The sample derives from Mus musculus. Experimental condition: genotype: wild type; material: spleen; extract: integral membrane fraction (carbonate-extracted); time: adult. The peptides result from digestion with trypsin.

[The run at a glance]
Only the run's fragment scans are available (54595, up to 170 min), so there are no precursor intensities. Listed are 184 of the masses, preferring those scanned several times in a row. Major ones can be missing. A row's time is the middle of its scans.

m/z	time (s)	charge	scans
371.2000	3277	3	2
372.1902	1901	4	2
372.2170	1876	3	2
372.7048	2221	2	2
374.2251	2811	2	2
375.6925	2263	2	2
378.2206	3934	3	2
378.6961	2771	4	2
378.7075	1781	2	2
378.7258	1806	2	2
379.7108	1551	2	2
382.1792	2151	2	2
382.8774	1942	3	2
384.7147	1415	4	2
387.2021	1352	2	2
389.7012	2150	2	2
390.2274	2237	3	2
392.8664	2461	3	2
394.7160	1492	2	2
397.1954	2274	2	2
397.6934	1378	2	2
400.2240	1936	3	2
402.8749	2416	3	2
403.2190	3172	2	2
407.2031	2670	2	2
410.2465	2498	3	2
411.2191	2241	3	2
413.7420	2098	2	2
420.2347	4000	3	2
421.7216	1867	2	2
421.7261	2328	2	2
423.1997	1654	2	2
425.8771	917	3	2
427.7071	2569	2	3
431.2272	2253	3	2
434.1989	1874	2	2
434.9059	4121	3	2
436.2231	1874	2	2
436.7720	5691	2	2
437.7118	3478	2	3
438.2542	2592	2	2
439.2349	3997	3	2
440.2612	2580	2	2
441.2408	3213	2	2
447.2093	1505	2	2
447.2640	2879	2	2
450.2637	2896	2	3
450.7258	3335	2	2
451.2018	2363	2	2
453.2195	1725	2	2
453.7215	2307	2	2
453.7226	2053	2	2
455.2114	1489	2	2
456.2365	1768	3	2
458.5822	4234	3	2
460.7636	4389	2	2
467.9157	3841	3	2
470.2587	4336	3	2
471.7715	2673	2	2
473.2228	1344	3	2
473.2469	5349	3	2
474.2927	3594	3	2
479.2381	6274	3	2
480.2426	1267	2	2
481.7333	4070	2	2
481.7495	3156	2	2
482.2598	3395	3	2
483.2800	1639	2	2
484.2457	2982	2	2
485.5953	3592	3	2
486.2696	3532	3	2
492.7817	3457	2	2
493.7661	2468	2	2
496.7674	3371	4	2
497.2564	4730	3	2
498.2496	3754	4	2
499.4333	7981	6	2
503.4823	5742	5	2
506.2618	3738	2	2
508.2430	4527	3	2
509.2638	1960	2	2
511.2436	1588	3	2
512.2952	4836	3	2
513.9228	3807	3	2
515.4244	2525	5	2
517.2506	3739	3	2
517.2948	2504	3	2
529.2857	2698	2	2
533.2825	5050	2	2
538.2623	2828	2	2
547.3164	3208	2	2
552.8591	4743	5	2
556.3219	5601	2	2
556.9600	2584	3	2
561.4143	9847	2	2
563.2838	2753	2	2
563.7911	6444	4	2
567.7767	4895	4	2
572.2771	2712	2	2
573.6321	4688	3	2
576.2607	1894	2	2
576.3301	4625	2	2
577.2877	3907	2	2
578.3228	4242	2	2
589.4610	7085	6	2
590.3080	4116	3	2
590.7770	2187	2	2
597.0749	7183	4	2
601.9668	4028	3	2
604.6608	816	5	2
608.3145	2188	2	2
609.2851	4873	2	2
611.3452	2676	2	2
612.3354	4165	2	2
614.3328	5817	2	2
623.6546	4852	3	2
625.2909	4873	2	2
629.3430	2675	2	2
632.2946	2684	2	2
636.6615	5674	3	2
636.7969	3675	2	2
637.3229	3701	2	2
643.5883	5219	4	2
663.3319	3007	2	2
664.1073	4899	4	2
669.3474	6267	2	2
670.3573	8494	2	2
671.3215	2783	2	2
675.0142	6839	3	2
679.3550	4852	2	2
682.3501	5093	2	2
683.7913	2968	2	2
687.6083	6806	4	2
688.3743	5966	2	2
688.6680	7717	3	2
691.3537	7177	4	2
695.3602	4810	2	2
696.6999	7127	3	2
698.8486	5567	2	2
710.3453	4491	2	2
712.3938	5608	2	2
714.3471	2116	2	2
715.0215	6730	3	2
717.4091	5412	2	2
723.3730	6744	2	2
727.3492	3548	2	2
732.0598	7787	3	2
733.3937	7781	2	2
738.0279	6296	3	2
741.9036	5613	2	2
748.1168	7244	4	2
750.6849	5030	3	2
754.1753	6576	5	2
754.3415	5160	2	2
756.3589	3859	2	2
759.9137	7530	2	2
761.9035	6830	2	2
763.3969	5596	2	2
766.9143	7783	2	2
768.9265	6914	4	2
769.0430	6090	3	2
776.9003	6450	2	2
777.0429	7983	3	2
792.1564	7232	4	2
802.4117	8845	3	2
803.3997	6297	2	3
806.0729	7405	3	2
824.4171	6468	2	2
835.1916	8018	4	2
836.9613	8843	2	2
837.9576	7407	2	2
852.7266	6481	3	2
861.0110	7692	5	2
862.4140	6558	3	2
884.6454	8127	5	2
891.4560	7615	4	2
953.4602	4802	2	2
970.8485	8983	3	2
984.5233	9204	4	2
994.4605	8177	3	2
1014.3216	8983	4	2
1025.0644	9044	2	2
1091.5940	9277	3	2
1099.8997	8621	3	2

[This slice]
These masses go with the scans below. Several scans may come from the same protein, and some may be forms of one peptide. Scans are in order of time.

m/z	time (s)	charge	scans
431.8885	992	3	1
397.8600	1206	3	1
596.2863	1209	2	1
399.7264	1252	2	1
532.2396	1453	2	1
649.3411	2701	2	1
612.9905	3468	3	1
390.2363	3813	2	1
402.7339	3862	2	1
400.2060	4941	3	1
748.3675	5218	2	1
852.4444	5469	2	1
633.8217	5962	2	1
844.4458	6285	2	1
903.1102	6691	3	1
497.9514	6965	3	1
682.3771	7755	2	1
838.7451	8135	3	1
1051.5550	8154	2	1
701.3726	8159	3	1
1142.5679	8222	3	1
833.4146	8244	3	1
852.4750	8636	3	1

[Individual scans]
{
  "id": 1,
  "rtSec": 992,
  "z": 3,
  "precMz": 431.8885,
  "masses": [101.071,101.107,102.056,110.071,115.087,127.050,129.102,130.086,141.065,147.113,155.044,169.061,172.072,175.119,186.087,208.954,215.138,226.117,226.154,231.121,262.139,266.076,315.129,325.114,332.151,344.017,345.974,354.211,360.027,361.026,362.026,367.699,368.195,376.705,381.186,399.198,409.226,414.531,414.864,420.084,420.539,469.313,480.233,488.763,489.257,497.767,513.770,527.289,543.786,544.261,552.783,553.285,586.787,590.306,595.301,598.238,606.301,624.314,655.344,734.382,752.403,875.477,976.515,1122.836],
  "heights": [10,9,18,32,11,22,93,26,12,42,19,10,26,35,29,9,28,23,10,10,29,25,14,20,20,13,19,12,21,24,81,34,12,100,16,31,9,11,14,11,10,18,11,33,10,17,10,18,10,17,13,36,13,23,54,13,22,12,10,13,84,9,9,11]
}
Candidates:
* NGQELPQKHDK: 0.99
Peak identities: y1 147.113, y2 262.139, y3 399.198, y4 527.289, y5 655.344, y6 752.403, y6++ 376.705, y8++ 497.767, y10++ 590.306, b2 172.072, y1-H2O 129.102, y1-NH3 130.086, y3-H2O 381.186, y6-H2O++ 367.699, y6-NH3++ 368.195, y8-H2O 976.515, y8-H2O++ 488.763, y8-NH3++ 489.257, y9-NH3++ 553.285, b2-NH3 155.044, internal GQ 186.087, internal PQ 226.117, internal GQE 315.129, internal PQK 354.211, internal PQKHD 606.301, imm Q 101.071, imm K 101.107, imm E 102.056, imm H 110.071

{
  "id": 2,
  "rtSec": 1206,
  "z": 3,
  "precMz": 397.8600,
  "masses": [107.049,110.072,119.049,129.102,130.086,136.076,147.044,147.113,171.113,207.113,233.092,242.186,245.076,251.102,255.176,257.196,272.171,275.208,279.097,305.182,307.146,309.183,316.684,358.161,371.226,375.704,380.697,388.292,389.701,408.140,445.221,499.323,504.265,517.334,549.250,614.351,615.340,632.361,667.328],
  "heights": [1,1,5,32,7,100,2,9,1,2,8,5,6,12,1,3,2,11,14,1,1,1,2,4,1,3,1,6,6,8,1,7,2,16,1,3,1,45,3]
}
Candidates: unknown

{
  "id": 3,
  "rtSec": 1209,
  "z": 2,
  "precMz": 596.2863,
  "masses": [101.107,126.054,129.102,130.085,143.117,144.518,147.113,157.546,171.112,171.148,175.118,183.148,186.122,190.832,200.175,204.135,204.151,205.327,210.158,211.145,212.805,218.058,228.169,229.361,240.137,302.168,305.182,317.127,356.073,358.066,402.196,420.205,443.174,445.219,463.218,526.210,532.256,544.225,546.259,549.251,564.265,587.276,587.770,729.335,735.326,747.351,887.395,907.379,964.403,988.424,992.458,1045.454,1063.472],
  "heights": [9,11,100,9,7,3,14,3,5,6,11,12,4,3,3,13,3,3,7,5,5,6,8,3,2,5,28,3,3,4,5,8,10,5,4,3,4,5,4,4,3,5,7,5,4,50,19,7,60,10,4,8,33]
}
Candidates:
* KVGC(+57.02)PTEDTGK: 0.99
Peak identities: y1 147.113, y2 204.135, y3 305.182, y4 420.205, y5 549.251, y7 747.351, y8 907.379, y9 964.403, y10 1063.472, b2 228.169, b4 445.219, b8 887.395, b9 988.424, b10 1045.454, y1-H2O 129.102, y1-NH3 130.085, y2-H2O 186.122, y4-H2O 402.196, y7-H2O 729.335, b2-H2O 210.158, b2-NH3 211.145, a1 101.107, a2 200.175, precursor-H2O++ 587.276, precursor-NH3++ 587.770, internal GC(+57.02) 218.058, internal VGC(+57.02) 317.127, internal PTED 443.174, internal PTEDT 544.225

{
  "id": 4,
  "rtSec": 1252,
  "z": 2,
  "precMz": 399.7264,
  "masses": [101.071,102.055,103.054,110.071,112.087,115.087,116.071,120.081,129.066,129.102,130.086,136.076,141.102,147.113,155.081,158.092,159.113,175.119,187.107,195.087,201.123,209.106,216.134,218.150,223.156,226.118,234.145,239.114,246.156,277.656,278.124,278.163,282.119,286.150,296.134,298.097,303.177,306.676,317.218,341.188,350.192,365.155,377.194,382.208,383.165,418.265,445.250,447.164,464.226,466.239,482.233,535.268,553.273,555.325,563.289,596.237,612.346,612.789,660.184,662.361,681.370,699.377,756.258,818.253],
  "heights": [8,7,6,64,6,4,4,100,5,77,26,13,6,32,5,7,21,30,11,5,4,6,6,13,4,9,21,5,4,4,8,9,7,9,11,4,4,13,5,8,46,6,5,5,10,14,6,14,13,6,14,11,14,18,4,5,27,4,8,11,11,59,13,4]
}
Candidates:
* VSGHTVAK: 0.99
Peak identities: y1 147.113, y2 218.150, y3 317.218, y4 418.265, y5 555.325, y5++ 278.163, y6 612.346, y6++ 306.676, y7 699.377, y7++ 350.192, b2 187.107, b5 482.233, y1-H2O 129.102, y1-NH3 130.086, y2-NH3 201.123, y7-H2O 681.370, y7-H2O++ 341.188, b3-H2O 226.118, b5-H2O 464.226, b6-H2O 563.289, a2 159.113, a3 216.134, internal GH 195.087, internal HT 239.114, internal GHT-H2O 278.124, internal SGH 282.119, internal GHT 296.134, internal SGHT 383.165, imm H 110.071

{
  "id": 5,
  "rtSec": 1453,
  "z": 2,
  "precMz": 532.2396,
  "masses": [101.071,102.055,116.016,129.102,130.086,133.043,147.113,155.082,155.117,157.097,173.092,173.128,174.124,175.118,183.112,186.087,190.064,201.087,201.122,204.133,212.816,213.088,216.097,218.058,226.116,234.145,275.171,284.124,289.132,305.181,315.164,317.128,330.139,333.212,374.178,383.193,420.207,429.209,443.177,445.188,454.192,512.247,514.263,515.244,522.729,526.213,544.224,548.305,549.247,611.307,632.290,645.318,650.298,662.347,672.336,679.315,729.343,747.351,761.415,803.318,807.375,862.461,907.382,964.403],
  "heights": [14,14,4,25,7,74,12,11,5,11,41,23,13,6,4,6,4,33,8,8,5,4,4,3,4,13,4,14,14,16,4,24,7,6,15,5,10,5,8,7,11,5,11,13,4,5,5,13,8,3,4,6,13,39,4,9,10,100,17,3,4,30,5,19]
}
Against scan 3, this peptide measures about 128.09 Da lighter. Shared peaks include that scan's y1, y2, y3, y4, y5, y7, y8 and y9. Shifted by that mass: that scan's b4 to 317.128 (b3 here).
Candidates:
* VGC(+57.02)PTEDTGK: 0.99
Peak identities: y1 147.113, y2 204.133, y3 305.181, y4 420.207, y5 549.247, y6 650.298, y7 747.351, y7++ 374.178, y8 907.382, y8++ 454.192, y9 964.403, b2 157.097, b3 317.128, y1-NH3 130.086, y6-H2O 632.290, y7-H2O 729.343, y8-H2O++ 445.188, a2 129.102, a3 289.132, internal PTED 443.177, internal PTEDT 544.224, imm E 102.055, imm C(cam) 133.043
Another precursor seems to contribute: AETVNSQVSK/2 at m/z 531.77, with b2 201.087, y2 234.145, y3 333.212, b5 515.244, y5 548.305, y6 662.347, y7 761.415, y8 862.461

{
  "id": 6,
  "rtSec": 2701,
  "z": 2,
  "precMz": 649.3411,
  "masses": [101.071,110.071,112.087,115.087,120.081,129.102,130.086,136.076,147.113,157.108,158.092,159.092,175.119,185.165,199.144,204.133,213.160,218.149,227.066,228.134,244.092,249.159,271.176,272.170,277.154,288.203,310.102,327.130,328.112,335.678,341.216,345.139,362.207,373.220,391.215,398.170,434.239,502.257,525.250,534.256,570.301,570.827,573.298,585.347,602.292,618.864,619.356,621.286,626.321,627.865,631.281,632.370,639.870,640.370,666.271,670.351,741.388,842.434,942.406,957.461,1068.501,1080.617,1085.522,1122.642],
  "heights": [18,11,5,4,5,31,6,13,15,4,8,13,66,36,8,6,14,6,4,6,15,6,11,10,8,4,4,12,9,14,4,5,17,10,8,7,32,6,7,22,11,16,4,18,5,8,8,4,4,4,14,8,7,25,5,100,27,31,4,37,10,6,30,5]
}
Candidates:
* LVQDTAPAETPR: 0.99
Peak identities: y1 175.119, y2 272.170, y3 373.220, y4 502.257, y5 573.298, y6 670.351, y6++ 335.678, y7 741.388, y8 842.434, y9 957.461, y10 1085.522, b2 213.160, b3 341.216, y1-H2O 157.108, y1-NH3 158.092, y10-NH3 1068.501, y10-H2O++ 534.256, a2 185.165, internal VQ 228.134, internal QD 244.092, internal QDT-H2O 327.130, internal QDT 345.139, imm Q 101.071, imm R-NH3 112.087

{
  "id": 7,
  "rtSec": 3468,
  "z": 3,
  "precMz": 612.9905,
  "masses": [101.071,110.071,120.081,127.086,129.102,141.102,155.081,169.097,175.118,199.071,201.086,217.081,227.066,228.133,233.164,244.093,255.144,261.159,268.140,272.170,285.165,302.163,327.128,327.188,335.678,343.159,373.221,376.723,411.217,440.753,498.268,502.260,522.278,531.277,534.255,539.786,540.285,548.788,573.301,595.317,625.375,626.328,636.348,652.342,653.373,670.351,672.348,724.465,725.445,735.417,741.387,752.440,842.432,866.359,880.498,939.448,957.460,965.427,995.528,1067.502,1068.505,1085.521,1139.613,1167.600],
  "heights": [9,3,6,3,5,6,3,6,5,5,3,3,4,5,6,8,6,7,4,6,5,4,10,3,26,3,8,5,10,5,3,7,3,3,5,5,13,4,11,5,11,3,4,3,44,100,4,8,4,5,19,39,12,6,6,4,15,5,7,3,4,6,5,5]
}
Relative to scan 6, the neutral mass is about 539.28 Da heavier. Shared peaks include that scan's y4, y5, y6, y6++, y7, y8, y9 and y10. Moved by the same mass: scan 6's b2 to 752.440 (b7 here), b3 to 880.498 (b8 here).
Candidates:
* QRPASLVQDTAPAETPR: 0.99
Peak identities: y1 175.118, y2 272.170, y3 373.221, y4 502.260, y5 573.301, y6 670.351, y6++ 335.678, y7 741.387, y8 842.432, y9 957.460, y10 1085.521, b2 285.165, b5 540.285, b6 653.373, b6++ 327.188, b7 752.440, b7++ 376.723, b8 880.498, b8++ 440.753, b9 995.528, b9++ 498.268, b10++ 548.788, b11 1167.600, y2-NH3 255.144, y6-H2O 652.342, y9-H2O 939.448, y10-H2O 1067.502, y10-NH3 1068.505, y10-H2O++ 534.255, b2-NH3 268.140, b5-H2O 522.278, b6-NH3 636.348, b7-NH3 735.417, b10-H2O++ 539.786, a1 101.071, a6 625.375, a11 1139.613, internal PA-CO 141.102, internal PA 169.097, internal DT-H2O 199.071, internal AE 201.086, internal DT 217.081, internal VQ 228.133, internal QD 244.093, internal VQD 343.159

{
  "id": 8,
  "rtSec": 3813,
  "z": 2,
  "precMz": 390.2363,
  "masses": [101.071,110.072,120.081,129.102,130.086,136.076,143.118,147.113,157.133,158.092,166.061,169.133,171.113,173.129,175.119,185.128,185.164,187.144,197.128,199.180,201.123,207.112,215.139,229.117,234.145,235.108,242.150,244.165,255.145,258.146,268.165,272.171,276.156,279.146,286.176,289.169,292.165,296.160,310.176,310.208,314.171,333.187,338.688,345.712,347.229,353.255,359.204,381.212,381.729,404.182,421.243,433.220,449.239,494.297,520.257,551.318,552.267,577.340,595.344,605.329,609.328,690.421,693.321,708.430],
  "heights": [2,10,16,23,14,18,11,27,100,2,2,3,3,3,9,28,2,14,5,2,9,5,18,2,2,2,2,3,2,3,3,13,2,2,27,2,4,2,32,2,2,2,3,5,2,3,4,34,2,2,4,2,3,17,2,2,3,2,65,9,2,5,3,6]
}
Candidates:
* ALTLAYK: 0.99
Peak identities: y1 147.113, y2 310.176, y3 381.212, y4 494.297, y5 595.344, y6 708.430, b2 185.128, b3 286.176, y1-H2O 129.102, y1-NH3 130.086, y2-H2O 292.165, y5-H2O 577.340, y5-H2O++ 289.169, y6-H2O 690.421, y6-H2O++ 345.712, b3-H2O 268.165, a2 157.133, internal LT-CO 187.144, internal LT-H2O 197.128, internal AY-CO 207.112, internal LT 215.139, internal AY 235.108, internal TLAY 449.239, imm Y 136.076

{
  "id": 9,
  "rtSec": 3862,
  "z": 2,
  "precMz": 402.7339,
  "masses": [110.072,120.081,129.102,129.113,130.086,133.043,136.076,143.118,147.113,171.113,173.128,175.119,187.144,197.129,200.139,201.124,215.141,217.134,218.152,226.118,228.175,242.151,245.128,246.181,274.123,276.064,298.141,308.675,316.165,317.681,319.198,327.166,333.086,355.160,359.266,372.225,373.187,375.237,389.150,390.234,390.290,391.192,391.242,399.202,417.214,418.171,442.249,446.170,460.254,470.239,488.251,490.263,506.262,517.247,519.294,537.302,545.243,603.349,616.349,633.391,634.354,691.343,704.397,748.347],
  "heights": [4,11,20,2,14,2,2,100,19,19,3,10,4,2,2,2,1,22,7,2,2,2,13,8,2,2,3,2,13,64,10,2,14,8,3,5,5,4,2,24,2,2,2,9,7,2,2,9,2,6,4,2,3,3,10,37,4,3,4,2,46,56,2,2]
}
Candidates:
* GIPFATAK: 0.99
Peak identities: y1 147.113, y2 218.152, y3 319.198, y4 390.234, y5 537.302, y6 634.354, y6++ 317.681, b2 171.113, y1-H2O 129.102, y1-NH3 130.086, y2-H2O 200.139, y2-NH3 201.124, y4-H2O 372.225, y5-H2O 519.294, y6-H2O 616.349, y6-H2O++ 308.675, a2 143.118, internal PF-CO 217.134, internal PF 245.128, internal PFA 316.165, internal PFAT 417.214, internal PFATA 488.251, imm F 120.081

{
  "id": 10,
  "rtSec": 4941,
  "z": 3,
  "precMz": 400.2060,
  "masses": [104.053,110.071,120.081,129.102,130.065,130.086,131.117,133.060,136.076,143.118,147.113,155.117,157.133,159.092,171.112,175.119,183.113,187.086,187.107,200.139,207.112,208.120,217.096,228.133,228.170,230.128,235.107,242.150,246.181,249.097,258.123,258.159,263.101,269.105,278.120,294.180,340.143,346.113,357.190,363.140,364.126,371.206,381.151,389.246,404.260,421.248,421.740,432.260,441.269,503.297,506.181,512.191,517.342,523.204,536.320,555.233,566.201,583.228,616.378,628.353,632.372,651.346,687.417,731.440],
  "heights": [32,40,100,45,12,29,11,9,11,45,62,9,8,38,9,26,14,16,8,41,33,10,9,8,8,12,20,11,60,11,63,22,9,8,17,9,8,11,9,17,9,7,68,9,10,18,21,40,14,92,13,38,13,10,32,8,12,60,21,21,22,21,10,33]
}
Candidates:
* DQHMAIAWVK: 0.99
Peak identities: y1 147.113, y2 246.181, y3 432.260, y4 503.297, y5 616.378, y6 687.417, b3 381.151, b4 512.191, b5 583.228, y1-H2O 129.102, y1-NH3 130.086, y2-H2O 228.170, y3-NH3++ 208.120, b3-H2O 363.140, b3-NH3 364.126, b5-NH3 566.201, b6-NH3++ 340.143, a5 555.233, internal AW-CO 230.128, internal AW 258.123, internal HM 269.105, internal AWV 357.190, internal IAW 371.206, imm M 104.053, imm H 110.071, imm W 159.092
Another precursor seems to contribute: NLLQVDLTKR/3 at m/z 400.57, with y1 175.119, b2 228.133, y3 404.260, y4 517.342, y5 632.372, y6 731.440

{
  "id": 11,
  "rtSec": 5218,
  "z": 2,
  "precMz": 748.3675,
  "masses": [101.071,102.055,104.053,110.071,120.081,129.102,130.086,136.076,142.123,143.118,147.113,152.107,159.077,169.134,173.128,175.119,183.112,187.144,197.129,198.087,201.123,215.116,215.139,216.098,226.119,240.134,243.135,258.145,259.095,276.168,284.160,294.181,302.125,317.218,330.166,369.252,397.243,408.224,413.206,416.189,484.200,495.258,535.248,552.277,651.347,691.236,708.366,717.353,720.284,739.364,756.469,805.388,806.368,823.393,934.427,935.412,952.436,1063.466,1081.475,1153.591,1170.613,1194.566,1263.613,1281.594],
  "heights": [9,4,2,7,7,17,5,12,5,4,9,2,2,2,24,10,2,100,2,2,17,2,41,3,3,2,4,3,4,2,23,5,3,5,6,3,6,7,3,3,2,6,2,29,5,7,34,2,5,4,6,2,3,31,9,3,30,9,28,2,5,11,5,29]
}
Candidates: no reliable match

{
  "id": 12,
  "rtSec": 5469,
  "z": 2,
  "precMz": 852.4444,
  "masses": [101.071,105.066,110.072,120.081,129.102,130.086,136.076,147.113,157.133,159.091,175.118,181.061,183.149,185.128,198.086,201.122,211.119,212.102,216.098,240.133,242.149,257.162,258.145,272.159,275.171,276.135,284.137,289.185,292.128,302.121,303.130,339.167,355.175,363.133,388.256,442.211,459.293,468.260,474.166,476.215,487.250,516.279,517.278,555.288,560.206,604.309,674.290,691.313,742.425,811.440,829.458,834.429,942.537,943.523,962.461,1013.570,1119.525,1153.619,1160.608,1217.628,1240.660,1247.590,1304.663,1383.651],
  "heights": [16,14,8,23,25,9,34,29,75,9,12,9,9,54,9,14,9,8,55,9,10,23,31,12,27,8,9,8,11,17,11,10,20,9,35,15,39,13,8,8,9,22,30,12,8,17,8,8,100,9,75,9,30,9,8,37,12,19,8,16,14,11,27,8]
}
Candidates:
* AISQSGM(+15.99)ALSPWAIQK: 0.99
Peak identities: y1 147.113, y2 275.171, y3 388.256, y4 459.293, y6 742.425, y7 829.458, y8 942.537, y9 1013.570, y10 1160.608, y11 1217.628, y12 1304.663, b2 185.128, b3 272.159, b5 487.250, b7 691.313, b10 962.461, y1-H2O 129.102, y1-NH3 130.086, y2-H2O 257.162, y2-NH3 258.145, y7-H2O 811.440, y12-CH4SO 1240.660, b7-NH3 674.290, a2 157.133, internal SQ-H2O 198.086, internal IS 201.122, internal SQ 216.098, internal IQ 242.149, internal PW 284.137, internal SQS 303.130, internal PWA 355.175, internal SGM(+15.99)A 363.133, internal PWAI 468.260, imm Q 101.071, imm W 159.091

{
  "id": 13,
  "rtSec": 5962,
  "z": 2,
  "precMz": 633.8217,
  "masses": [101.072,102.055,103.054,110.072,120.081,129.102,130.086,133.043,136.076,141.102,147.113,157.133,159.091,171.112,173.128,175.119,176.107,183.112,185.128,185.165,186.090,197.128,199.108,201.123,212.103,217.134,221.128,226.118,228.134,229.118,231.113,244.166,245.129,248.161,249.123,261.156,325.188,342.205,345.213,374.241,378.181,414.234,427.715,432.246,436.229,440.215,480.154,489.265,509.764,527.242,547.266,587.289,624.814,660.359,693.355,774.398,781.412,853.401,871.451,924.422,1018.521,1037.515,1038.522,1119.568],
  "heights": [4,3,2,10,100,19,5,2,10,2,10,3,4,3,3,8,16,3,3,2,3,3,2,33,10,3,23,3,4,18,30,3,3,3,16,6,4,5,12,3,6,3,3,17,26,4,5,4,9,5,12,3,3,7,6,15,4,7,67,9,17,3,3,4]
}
Candidates:
* FTFPNIDSPTK: 0.99
Peak identities: y1 147.113, y2 248.161, y3 345.213, y4 432.246, y5 547.266, y6 660.359, y7 774.398, y8 871.451, y8++ 436.229, y9 1018.521, y9++ 509.764, y10 1119.568, b2 249.123, y1-H2O 129.102, y1-NH3 130.086, y4-H2O 414.234, y8-NH3++ 427.715, b2-H2O 231.113, b3-H2O 378.181, a2 221.128, precursor-H2O++ 624.814, internal PT-CO 171.112, internal PT 199.108, internal ID-CO 201.123, internal PN 212.103, internal FP-CO 217.134, internal NI 228.134, internal ID 229.118, internal FP 245.129, internal PNI 325.188, internal PNID 440.215, internal PNIDS 527.242, imm F 120.081

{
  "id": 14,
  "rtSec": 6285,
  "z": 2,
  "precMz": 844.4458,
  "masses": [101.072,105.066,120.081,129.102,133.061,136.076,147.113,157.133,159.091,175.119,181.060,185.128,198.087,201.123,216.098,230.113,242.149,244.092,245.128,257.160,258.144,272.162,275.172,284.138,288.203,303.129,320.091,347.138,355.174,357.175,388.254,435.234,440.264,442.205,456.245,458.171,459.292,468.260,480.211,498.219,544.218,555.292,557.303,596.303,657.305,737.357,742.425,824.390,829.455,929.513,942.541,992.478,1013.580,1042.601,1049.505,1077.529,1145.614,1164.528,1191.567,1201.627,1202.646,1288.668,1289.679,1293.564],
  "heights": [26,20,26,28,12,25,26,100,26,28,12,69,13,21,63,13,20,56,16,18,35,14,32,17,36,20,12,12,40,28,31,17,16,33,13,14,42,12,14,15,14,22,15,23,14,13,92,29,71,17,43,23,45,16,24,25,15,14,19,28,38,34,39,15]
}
Compared with scan 12, the neutral mass is about 16.00 Da lighter. Recurring here: scan 12's y1, y2, y3, y4, y6, y7, y8 and y9. Shifted by that mass: that scan's y11 to 1201.627, y12 to 1288.668.
Candidates:
* AISQSGMALSPWAIQK: 0.99
Peak identities: y1 147.113, y2 275.172, y3 388.254, y4 459.292, y6 742.425, y7 829.455, y8 942.541, y9 1013.580, y11 1201.627, y12 1288.668, b2 185.128, b3 272.162, y1-H2O 129.102, y2-H2O 257.160, y2-NH3 258.144, b7-H2O 657.305, a2 157.133, internal SQS 303.129, internal SGMA 347.138, internal PWA 355.174, internal SPWA 442.205, internal PWAI 468.260, imm Q 101.072, imm W 159.091, y12 M+1 1289.679

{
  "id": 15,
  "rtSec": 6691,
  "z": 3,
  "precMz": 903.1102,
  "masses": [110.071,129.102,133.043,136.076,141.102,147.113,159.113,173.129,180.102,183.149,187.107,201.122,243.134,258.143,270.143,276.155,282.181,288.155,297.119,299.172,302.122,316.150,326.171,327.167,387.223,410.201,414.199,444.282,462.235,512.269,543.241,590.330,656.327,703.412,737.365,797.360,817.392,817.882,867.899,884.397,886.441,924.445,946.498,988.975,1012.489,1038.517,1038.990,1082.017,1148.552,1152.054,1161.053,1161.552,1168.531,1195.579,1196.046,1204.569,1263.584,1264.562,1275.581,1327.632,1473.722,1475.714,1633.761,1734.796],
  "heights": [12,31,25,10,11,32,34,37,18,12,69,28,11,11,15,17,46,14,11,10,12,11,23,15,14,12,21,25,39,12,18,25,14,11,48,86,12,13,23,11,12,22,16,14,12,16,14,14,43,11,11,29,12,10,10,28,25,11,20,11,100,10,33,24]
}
Candidates:
* VSISGTSVELTC(+57.02)PLDSDENLKWEK: 0.99
Peak identities: y1 147.113, y2 276.155, y3 462.235, y4 590.330, y5 703.412, y7 946.498, y9 1148.552, y10 1263.584, y12 1473.722, y12++ 737.365, y13 1633.761, y14 1734.796, y14++ 867.899, y15++ 924.445, y16++ 988.975, y18++ 1082.017, y20++ 1161.053, y21++ 1204.569, b2 187.107, b4 387.223, y1-H2O 129.102, y2-H2O 258.143, y20-H2O++ 1152.054, y21-NH3++ 1196.046, b3-H2O 282.181, a2 159.113, internal SI-CO 173.129, internal SI 201.122, internal EL 243.134, internal SIS-H2O 270.143, internal SIS 288.155, internal SVE 316.150, internal PLD 326.171, imm C(cam) 133.043, y20++ M+1 1161.552

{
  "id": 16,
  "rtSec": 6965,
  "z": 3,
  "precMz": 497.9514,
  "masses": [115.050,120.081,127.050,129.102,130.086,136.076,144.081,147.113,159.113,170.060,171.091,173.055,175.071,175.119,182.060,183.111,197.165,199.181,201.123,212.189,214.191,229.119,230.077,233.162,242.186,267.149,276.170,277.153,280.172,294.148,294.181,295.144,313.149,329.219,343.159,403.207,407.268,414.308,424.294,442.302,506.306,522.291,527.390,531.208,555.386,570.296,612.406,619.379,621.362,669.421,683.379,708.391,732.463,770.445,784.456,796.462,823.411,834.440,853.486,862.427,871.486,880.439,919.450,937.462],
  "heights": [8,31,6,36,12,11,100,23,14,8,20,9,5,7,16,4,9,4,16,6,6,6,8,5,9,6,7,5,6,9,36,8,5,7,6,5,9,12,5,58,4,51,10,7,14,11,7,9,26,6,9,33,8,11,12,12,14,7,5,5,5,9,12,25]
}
Candidates:
* KLSLLGGDSVDIFK: 0.99
Peak identities: y1 147.113, y2 294.181, y3 407.268, y4 522.291, y5 621.362, y6 708.391, y7 823.411, y8 880.439, y9 937.462, b2 242.186, b3 329.219, b4 442.302, b5 555.386, b6 612.406, b8 784.456, b9 871.486, y1-H2O 129.102, y1-NH3 130.086, y2-H2O 276.170, y2-NH3 277.153, y7-H2O++ 403.207, y8-H2O 862.427, y9-H2O 919.450, b4-H2O 424.294, b9-H2O 853.486, a2 214.191, a4 414.308, a5 527.390, internal GG 115.050, internal GD 173.055, internal LS-H2O 183.111, internal LS 201.123, internal DI 229.119, internal GGD 230.077, internal LGGD 343.159, imm F 120.081

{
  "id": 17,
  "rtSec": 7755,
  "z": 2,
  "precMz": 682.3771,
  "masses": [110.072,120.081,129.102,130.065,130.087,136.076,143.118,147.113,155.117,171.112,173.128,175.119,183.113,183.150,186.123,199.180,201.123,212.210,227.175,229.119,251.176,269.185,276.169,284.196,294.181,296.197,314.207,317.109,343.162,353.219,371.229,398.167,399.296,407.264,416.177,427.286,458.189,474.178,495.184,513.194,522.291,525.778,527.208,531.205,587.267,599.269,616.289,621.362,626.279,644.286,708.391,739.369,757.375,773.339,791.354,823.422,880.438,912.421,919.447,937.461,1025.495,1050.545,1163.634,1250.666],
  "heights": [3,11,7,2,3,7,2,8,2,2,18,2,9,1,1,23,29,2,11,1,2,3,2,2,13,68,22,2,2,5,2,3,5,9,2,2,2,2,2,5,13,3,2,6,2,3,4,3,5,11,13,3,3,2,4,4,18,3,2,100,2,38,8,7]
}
Against scan 16, this peptide measures about 128.09 Da lighter. The peaks in common include that scan's y2, y3, y4, y5, y6, y7, y8 and y9. Moved by the same mass: that scan's b3 to 201.123 (b2 here), b4 to 314.207 (b3 here), b5 to 427.286 (b4 here).
Candidates:
* LSLLGGDSVDIFK: 0.99
Peak identities: y1 147.113, y2 294.181, y3 407.264, y4 522.291, y5 621.362, y6 708.391, y7 823.422, y8 880.438, y9 937.461, y10 1050.545, y10++ 525.778, y11 1163.634, y12 1250.666, b2 201.123, b3 314.207, b4 427.286, y1-H2O 129.102, y1-NH3 130.087, y2-H2O 276.169, y9-H2O 919.447, b2-H2O 183.113, b3-H2O 296.197, a2 173.128, a4 399.296, internal LG-CO 143.118, internal LG 171.112, internal LL-CO 199.180, internal LL 227.175, internal DI 229.119, internal LLG 284.196, internal GGDS 317.109, internal LGGD 343.162, internal SLLG 371.229, imm F 120.081

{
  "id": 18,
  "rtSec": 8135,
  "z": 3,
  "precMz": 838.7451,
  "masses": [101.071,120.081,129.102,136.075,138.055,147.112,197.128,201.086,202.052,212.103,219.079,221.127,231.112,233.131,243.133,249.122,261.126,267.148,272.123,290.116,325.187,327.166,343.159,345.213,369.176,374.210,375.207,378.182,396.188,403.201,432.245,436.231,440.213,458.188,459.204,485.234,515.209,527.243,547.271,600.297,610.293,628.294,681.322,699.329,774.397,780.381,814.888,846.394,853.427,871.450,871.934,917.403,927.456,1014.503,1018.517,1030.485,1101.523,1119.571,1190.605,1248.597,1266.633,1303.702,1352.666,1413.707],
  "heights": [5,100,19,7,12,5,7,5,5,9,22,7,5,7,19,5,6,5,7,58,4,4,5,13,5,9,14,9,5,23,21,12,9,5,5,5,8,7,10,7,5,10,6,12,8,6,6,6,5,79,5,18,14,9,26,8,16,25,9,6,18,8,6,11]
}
Compared with scan 13, the neutral mass is about 1247.58 Da heavier. Shared peaks include that scan's y3, y4, y5, y7, y8, y8++, y9 and y10.
Candidates:
* AM(+15.99)ALPSSGEGLAFFTFPNIDSPTK: 0.99
Peak identities: y1 147.112, y3 345.213, y4 432.245, y5 547.271, y7 774.397, y8 871.450, y8++ 436.231, y9 1018.517, y10 1119.571, y11 1266.633, y12 1413.707, b2 219.079, b3 290.116, b4 403.201, b10 917.403, b11 1030.485, b12 1101.523, b13 1248.597, y1-H2O 129.102, a4 375.207, internal PN 212.103, internal FT-CO 221.127, internal FT-H2O 231.112, internal FT 249.122, internal PSS 272.123, internal PNI 325.187, internal NID 343.159, internal PNID 440.213, internal PSSGE 458.188, internal PSSGEG 515.209, internal PNIDS 527.243, imm F 120.081

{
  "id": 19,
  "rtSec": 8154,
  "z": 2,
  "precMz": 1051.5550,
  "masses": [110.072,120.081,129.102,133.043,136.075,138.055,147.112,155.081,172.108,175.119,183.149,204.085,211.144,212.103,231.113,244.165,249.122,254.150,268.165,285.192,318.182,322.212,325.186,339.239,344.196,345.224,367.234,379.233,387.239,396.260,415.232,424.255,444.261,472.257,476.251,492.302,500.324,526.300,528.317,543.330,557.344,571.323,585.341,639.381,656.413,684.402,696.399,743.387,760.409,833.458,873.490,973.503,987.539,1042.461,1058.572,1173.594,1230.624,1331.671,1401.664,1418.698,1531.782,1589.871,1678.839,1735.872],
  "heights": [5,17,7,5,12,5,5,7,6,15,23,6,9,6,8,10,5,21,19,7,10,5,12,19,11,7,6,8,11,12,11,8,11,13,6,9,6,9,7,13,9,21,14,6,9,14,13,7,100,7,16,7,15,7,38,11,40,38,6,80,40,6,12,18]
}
Candidates:
* VGPLGFLSTGDANLPGNFGLR: 0.99
Peak identities: y1 175.119, y3 345.224, y7 760.409, y8 873.490, y9 987.539, y10 1058.572, y11 1173.594, y12 1230.624, y13 1331.671, y14 1418.698, y15 1531.782, y16 1678.839, y17 1735.872, y19++ 973.503, b3 254.150, b4 367.234, b5 424.255, b6 571.323, b7 684.402, y7-NH3 743.387, y14-NH3 1401.664, a2 129.102, a4 339.239, a5 396.260, a6 543.330, a7 656.413, internal GP 155.081, internal PL-CO 183.149, internal PL 211.144, internal GPL 268.165, internal LGF 318.182, internal NLP 325.186, internal PLGF 415.232, internal PLGFL 528.317, imm F 120.081

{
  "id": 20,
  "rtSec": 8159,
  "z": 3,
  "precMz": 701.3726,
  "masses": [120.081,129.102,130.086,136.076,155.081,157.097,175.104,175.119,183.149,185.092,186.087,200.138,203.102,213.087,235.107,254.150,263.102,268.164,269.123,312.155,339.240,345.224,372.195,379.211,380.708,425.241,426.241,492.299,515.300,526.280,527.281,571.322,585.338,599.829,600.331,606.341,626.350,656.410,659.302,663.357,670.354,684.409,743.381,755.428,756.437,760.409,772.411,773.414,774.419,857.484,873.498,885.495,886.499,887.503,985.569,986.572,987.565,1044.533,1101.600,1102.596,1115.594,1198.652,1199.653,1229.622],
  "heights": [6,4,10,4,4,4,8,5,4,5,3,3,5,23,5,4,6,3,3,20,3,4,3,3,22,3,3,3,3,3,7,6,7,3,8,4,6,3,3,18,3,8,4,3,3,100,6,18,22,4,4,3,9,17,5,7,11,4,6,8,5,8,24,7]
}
The same neutral mass as scan 19, in a different charge state and at about the same time. Shared peaks include that scan's b3, b6, b7, y1, y3, y7 and y8.
Candidates:
* VGPLGFLSTGDANLPGNFGLR: 0.99
Peak identities: y1 175.119, y3 345.224, y4 492.299, y5 606.341, y6 663.357, y7 760.409, y7++ 380.708, y8 873.498, b2 157.097, b3 254.150, b6 571.322, b7 684.409, b11 1044.533, b13 1229.622, y7-NH3 743.381, y7-NH3++ 372.195, a2 129.102, a7 656.410, internal GP 155.081, internal AN 186.087, internal GPL 268.164, internal PGN 269.123, imm F 120.081
Another precursor seems to contribute: TTPDVIFVFGFR/2 at m/z 699.87, with b2 203.102, y3 379.211, y4 526.280, y6 772.411, y7 885.495

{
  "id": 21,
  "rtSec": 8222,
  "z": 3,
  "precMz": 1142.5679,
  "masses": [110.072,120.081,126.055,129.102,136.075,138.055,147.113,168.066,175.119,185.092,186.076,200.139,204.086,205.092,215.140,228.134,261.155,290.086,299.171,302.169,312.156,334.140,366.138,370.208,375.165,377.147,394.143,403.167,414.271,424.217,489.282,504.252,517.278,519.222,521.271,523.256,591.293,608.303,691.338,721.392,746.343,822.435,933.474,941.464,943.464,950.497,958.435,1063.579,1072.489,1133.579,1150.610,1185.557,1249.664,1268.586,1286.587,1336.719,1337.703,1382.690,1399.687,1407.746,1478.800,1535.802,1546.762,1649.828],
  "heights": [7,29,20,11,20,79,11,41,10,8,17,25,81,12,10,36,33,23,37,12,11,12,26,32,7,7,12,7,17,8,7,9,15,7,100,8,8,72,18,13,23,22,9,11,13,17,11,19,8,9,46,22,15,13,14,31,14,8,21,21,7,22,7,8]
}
Candidates:
* NIAAFGGDPDNITIFGESAGAASVSLQTLSPYNK: 0.99
Peak identities: y1 147.113, y2 261.155, y3 424.217, y4 521.271, y5 608.303, y6 721.392, y7 822.435, y8 950.497, y9 1063.579, y10 1150.610, y11 1249.664, y12 1336.719, y13 1407.746, y14 1478.800, y15 1535.802, b2 228.134, b3 299.171, b4 370.208, b5 517.278, b8 746.343, b10 958.435, b12 1185.557, b13 1286.587, b14 1399.687, b15 1546.762, y1-H2O 129.102, y4-NH3 504.252, y8-NH3 933.474, y10-NH3 1133.579, b13-H2O 1268.586, a2 200.139, a5 489.282, internal SP 185.092, internal IT 215.140, internal TLS 302.169, internal FGE 334.140, internal PYN 375.165, internal FGGD 377.147, imm F 120.081, imm Y 136.075

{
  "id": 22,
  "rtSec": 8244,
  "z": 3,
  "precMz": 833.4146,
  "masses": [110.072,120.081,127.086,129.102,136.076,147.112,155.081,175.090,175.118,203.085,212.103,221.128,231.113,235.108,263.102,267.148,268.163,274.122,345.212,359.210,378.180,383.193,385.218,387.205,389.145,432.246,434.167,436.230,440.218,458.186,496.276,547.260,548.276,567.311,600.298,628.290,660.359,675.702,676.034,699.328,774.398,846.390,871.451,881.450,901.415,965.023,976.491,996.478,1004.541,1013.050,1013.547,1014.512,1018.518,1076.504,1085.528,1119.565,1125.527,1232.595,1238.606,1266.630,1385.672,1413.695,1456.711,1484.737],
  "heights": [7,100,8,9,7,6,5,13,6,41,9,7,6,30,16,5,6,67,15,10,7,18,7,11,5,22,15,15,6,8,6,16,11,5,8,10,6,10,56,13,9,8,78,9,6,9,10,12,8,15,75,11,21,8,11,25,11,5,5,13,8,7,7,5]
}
Relative to scan 18, this peptide measures about 15.99 Da lighter. Recurring here: that scan's y4, y7, y8, y8++, y9, y10, y11 and y12. Moved by the same mass: that scan's b2 to 203.085, b3 to 274.122, b4 to 387.205, b10 to 901.415, b12 to 1085.528.
Candidates:
* AMALPSSGEGLAFFTFPNIDSPTK: 0.99
Peak identities: y1 147.112, y3 345.212, y4 432.246, y6 660.359, y7 774.398, y8 871.451, y8++ 436.230, y9 1018.518, y10 1119.565, y11 1266.630, y12 1413.695, y13 1484.737, b2 203.085, b3 274.122, b4 387.205, b10 901.415, b12 1085.528, b13 1232.595, y1-H2O 129.102, b11-H2O 996.478, a2 175.090, a4 359.210, internal PN 212.103, internal PSSGE 458.186, imm F 120.081

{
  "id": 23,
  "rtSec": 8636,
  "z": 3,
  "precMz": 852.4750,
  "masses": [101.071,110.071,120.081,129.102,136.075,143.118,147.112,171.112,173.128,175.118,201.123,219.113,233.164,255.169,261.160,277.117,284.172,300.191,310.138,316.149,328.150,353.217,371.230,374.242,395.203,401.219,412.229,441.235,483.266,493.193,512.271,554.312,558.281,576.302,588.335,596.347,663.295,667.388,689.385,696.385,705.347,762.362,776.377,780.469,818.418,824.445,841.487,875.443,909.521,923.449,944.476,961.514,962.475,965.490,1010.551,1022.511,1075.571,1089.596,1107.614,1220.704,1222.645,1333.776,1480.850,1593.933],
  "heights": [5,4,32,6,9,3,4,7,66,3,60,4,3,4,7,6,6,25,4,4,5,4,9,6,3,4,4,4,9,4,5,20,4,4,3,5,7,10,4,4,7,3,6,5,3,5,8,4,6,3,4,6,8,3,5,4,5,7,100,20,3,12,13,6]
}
Candidates:
* TVVAFETDVLFLIPTEIALAQHK: 0.99
Peak identities: y1 147.112, y2 284.172, y3 412.229, y4 483.266, y5 596.347, y6 667.388, y7 780.469, y8 909.521, y9 1010.551, y10 1107.614, y10++ 554.312, y11 1220.704, y12 1333.776, y13 1480.850, y14 1593.933, b2 201.123, b3 300.191, b4 371.230, b9 962.475, b10 1075.571, b11 1222.645, y1-H2O 129.102, y3-NH3 395.203, y10-H2O 1089.596, b4-H2O 353.217, b9-H2O 944.476, a2 173.128, internal VA-CO 143.118, internal VA 171.112, internal AF 219.113, internal LF-CO 233.164, internal LF 261.160, internal FE 277.117, internal PTE-H2O 310.138, internal TDV 316.149, internal PTE 328.150, internal LFL 374.242, internal IPTE 441.235, internal FETD 493.193, internal PTEIA 512.271, imm Q 101.071, imm H 110.071, imm F 120.081

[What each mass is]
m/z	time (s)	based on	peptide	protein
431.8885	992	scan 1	NGQELPQKHDK	Cd3e
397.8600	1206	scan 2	unassigned	-
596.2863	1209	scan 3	KVGC(+57.02)PTEDTGK	Cel
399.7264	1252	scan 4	VSGHTVAK	Cel
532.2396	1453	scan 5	VGC(+57.02)PTEDTGK	Cel
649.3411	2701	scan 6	LVQDTAPAETPR	Hmox1
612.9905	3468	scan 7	QRPASLVQDTAPAETPR	Hmox1
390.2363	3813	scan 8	ALTLAYK	Cel
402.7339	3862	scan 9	GIPFATAK	Cel
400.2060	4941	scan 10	DQHMAIAWVK	Cel
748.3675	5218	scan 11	unassigned	-
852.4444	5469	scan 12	AISQSGM(+15.99)ALSPWAIQK	Cel
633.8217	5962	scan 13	FTFPNIDSPTK	Hmox1
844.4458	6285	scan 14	AISQSGMALSPWAIQK	Cel
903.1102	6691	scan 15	VSISGTSVELTC(+57.02)PLDSDENLKWEK	Cd3e
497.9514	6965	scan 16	KLSLLGGDSVDIFK	Cel
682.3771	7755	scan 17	LSLLGGDSVDIFK	Cel
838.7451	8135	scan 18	AM(+15.99)ALPSSGEGLAFFTFPNIDSPTK	Hmox1
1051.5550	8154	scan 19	VGPLGFLSTGDANLPGNFGLR	Cel
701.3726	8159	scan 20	VGPLGFLSTGDANLPGNFGLR	Cel
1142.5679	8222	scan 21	NIAAFGGDPDNITIFGESAGAASVSLQTLSPYNK	Cel
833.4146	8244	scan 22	AMALPSSGEGLAFFTFPNIDSPTK	Hmox1
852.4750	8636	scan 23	TVVAFETDVLFLIPTEIALAQHK	Cel

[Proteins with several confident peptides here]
- Scans 1 and 15: 2 peptides of T-cell surface glycoprotein CD3 epsilon chain (Cd3e, P22646). These scans cover residues 31-65 of its 189 residues.
- Scans 3, 4, 5, 8, 9, 10, 12, 14, 16, 17, 19, 20, 21 and 23: 12 peptides of Bile salt-activated lipase (Cel, Q64285). These scans cover residues 39-60, 165-195, 197-230, 236-251, 263-273, 285-291, 368-375 and 403-425 of its 599 residues.
- Scans 6, 7, 13, 18 and 22: 4 peptides of Heme oxygenase 1 (Hmox1, P14901). These scans cover residues 154-177 and 238-254 of its 289 residues.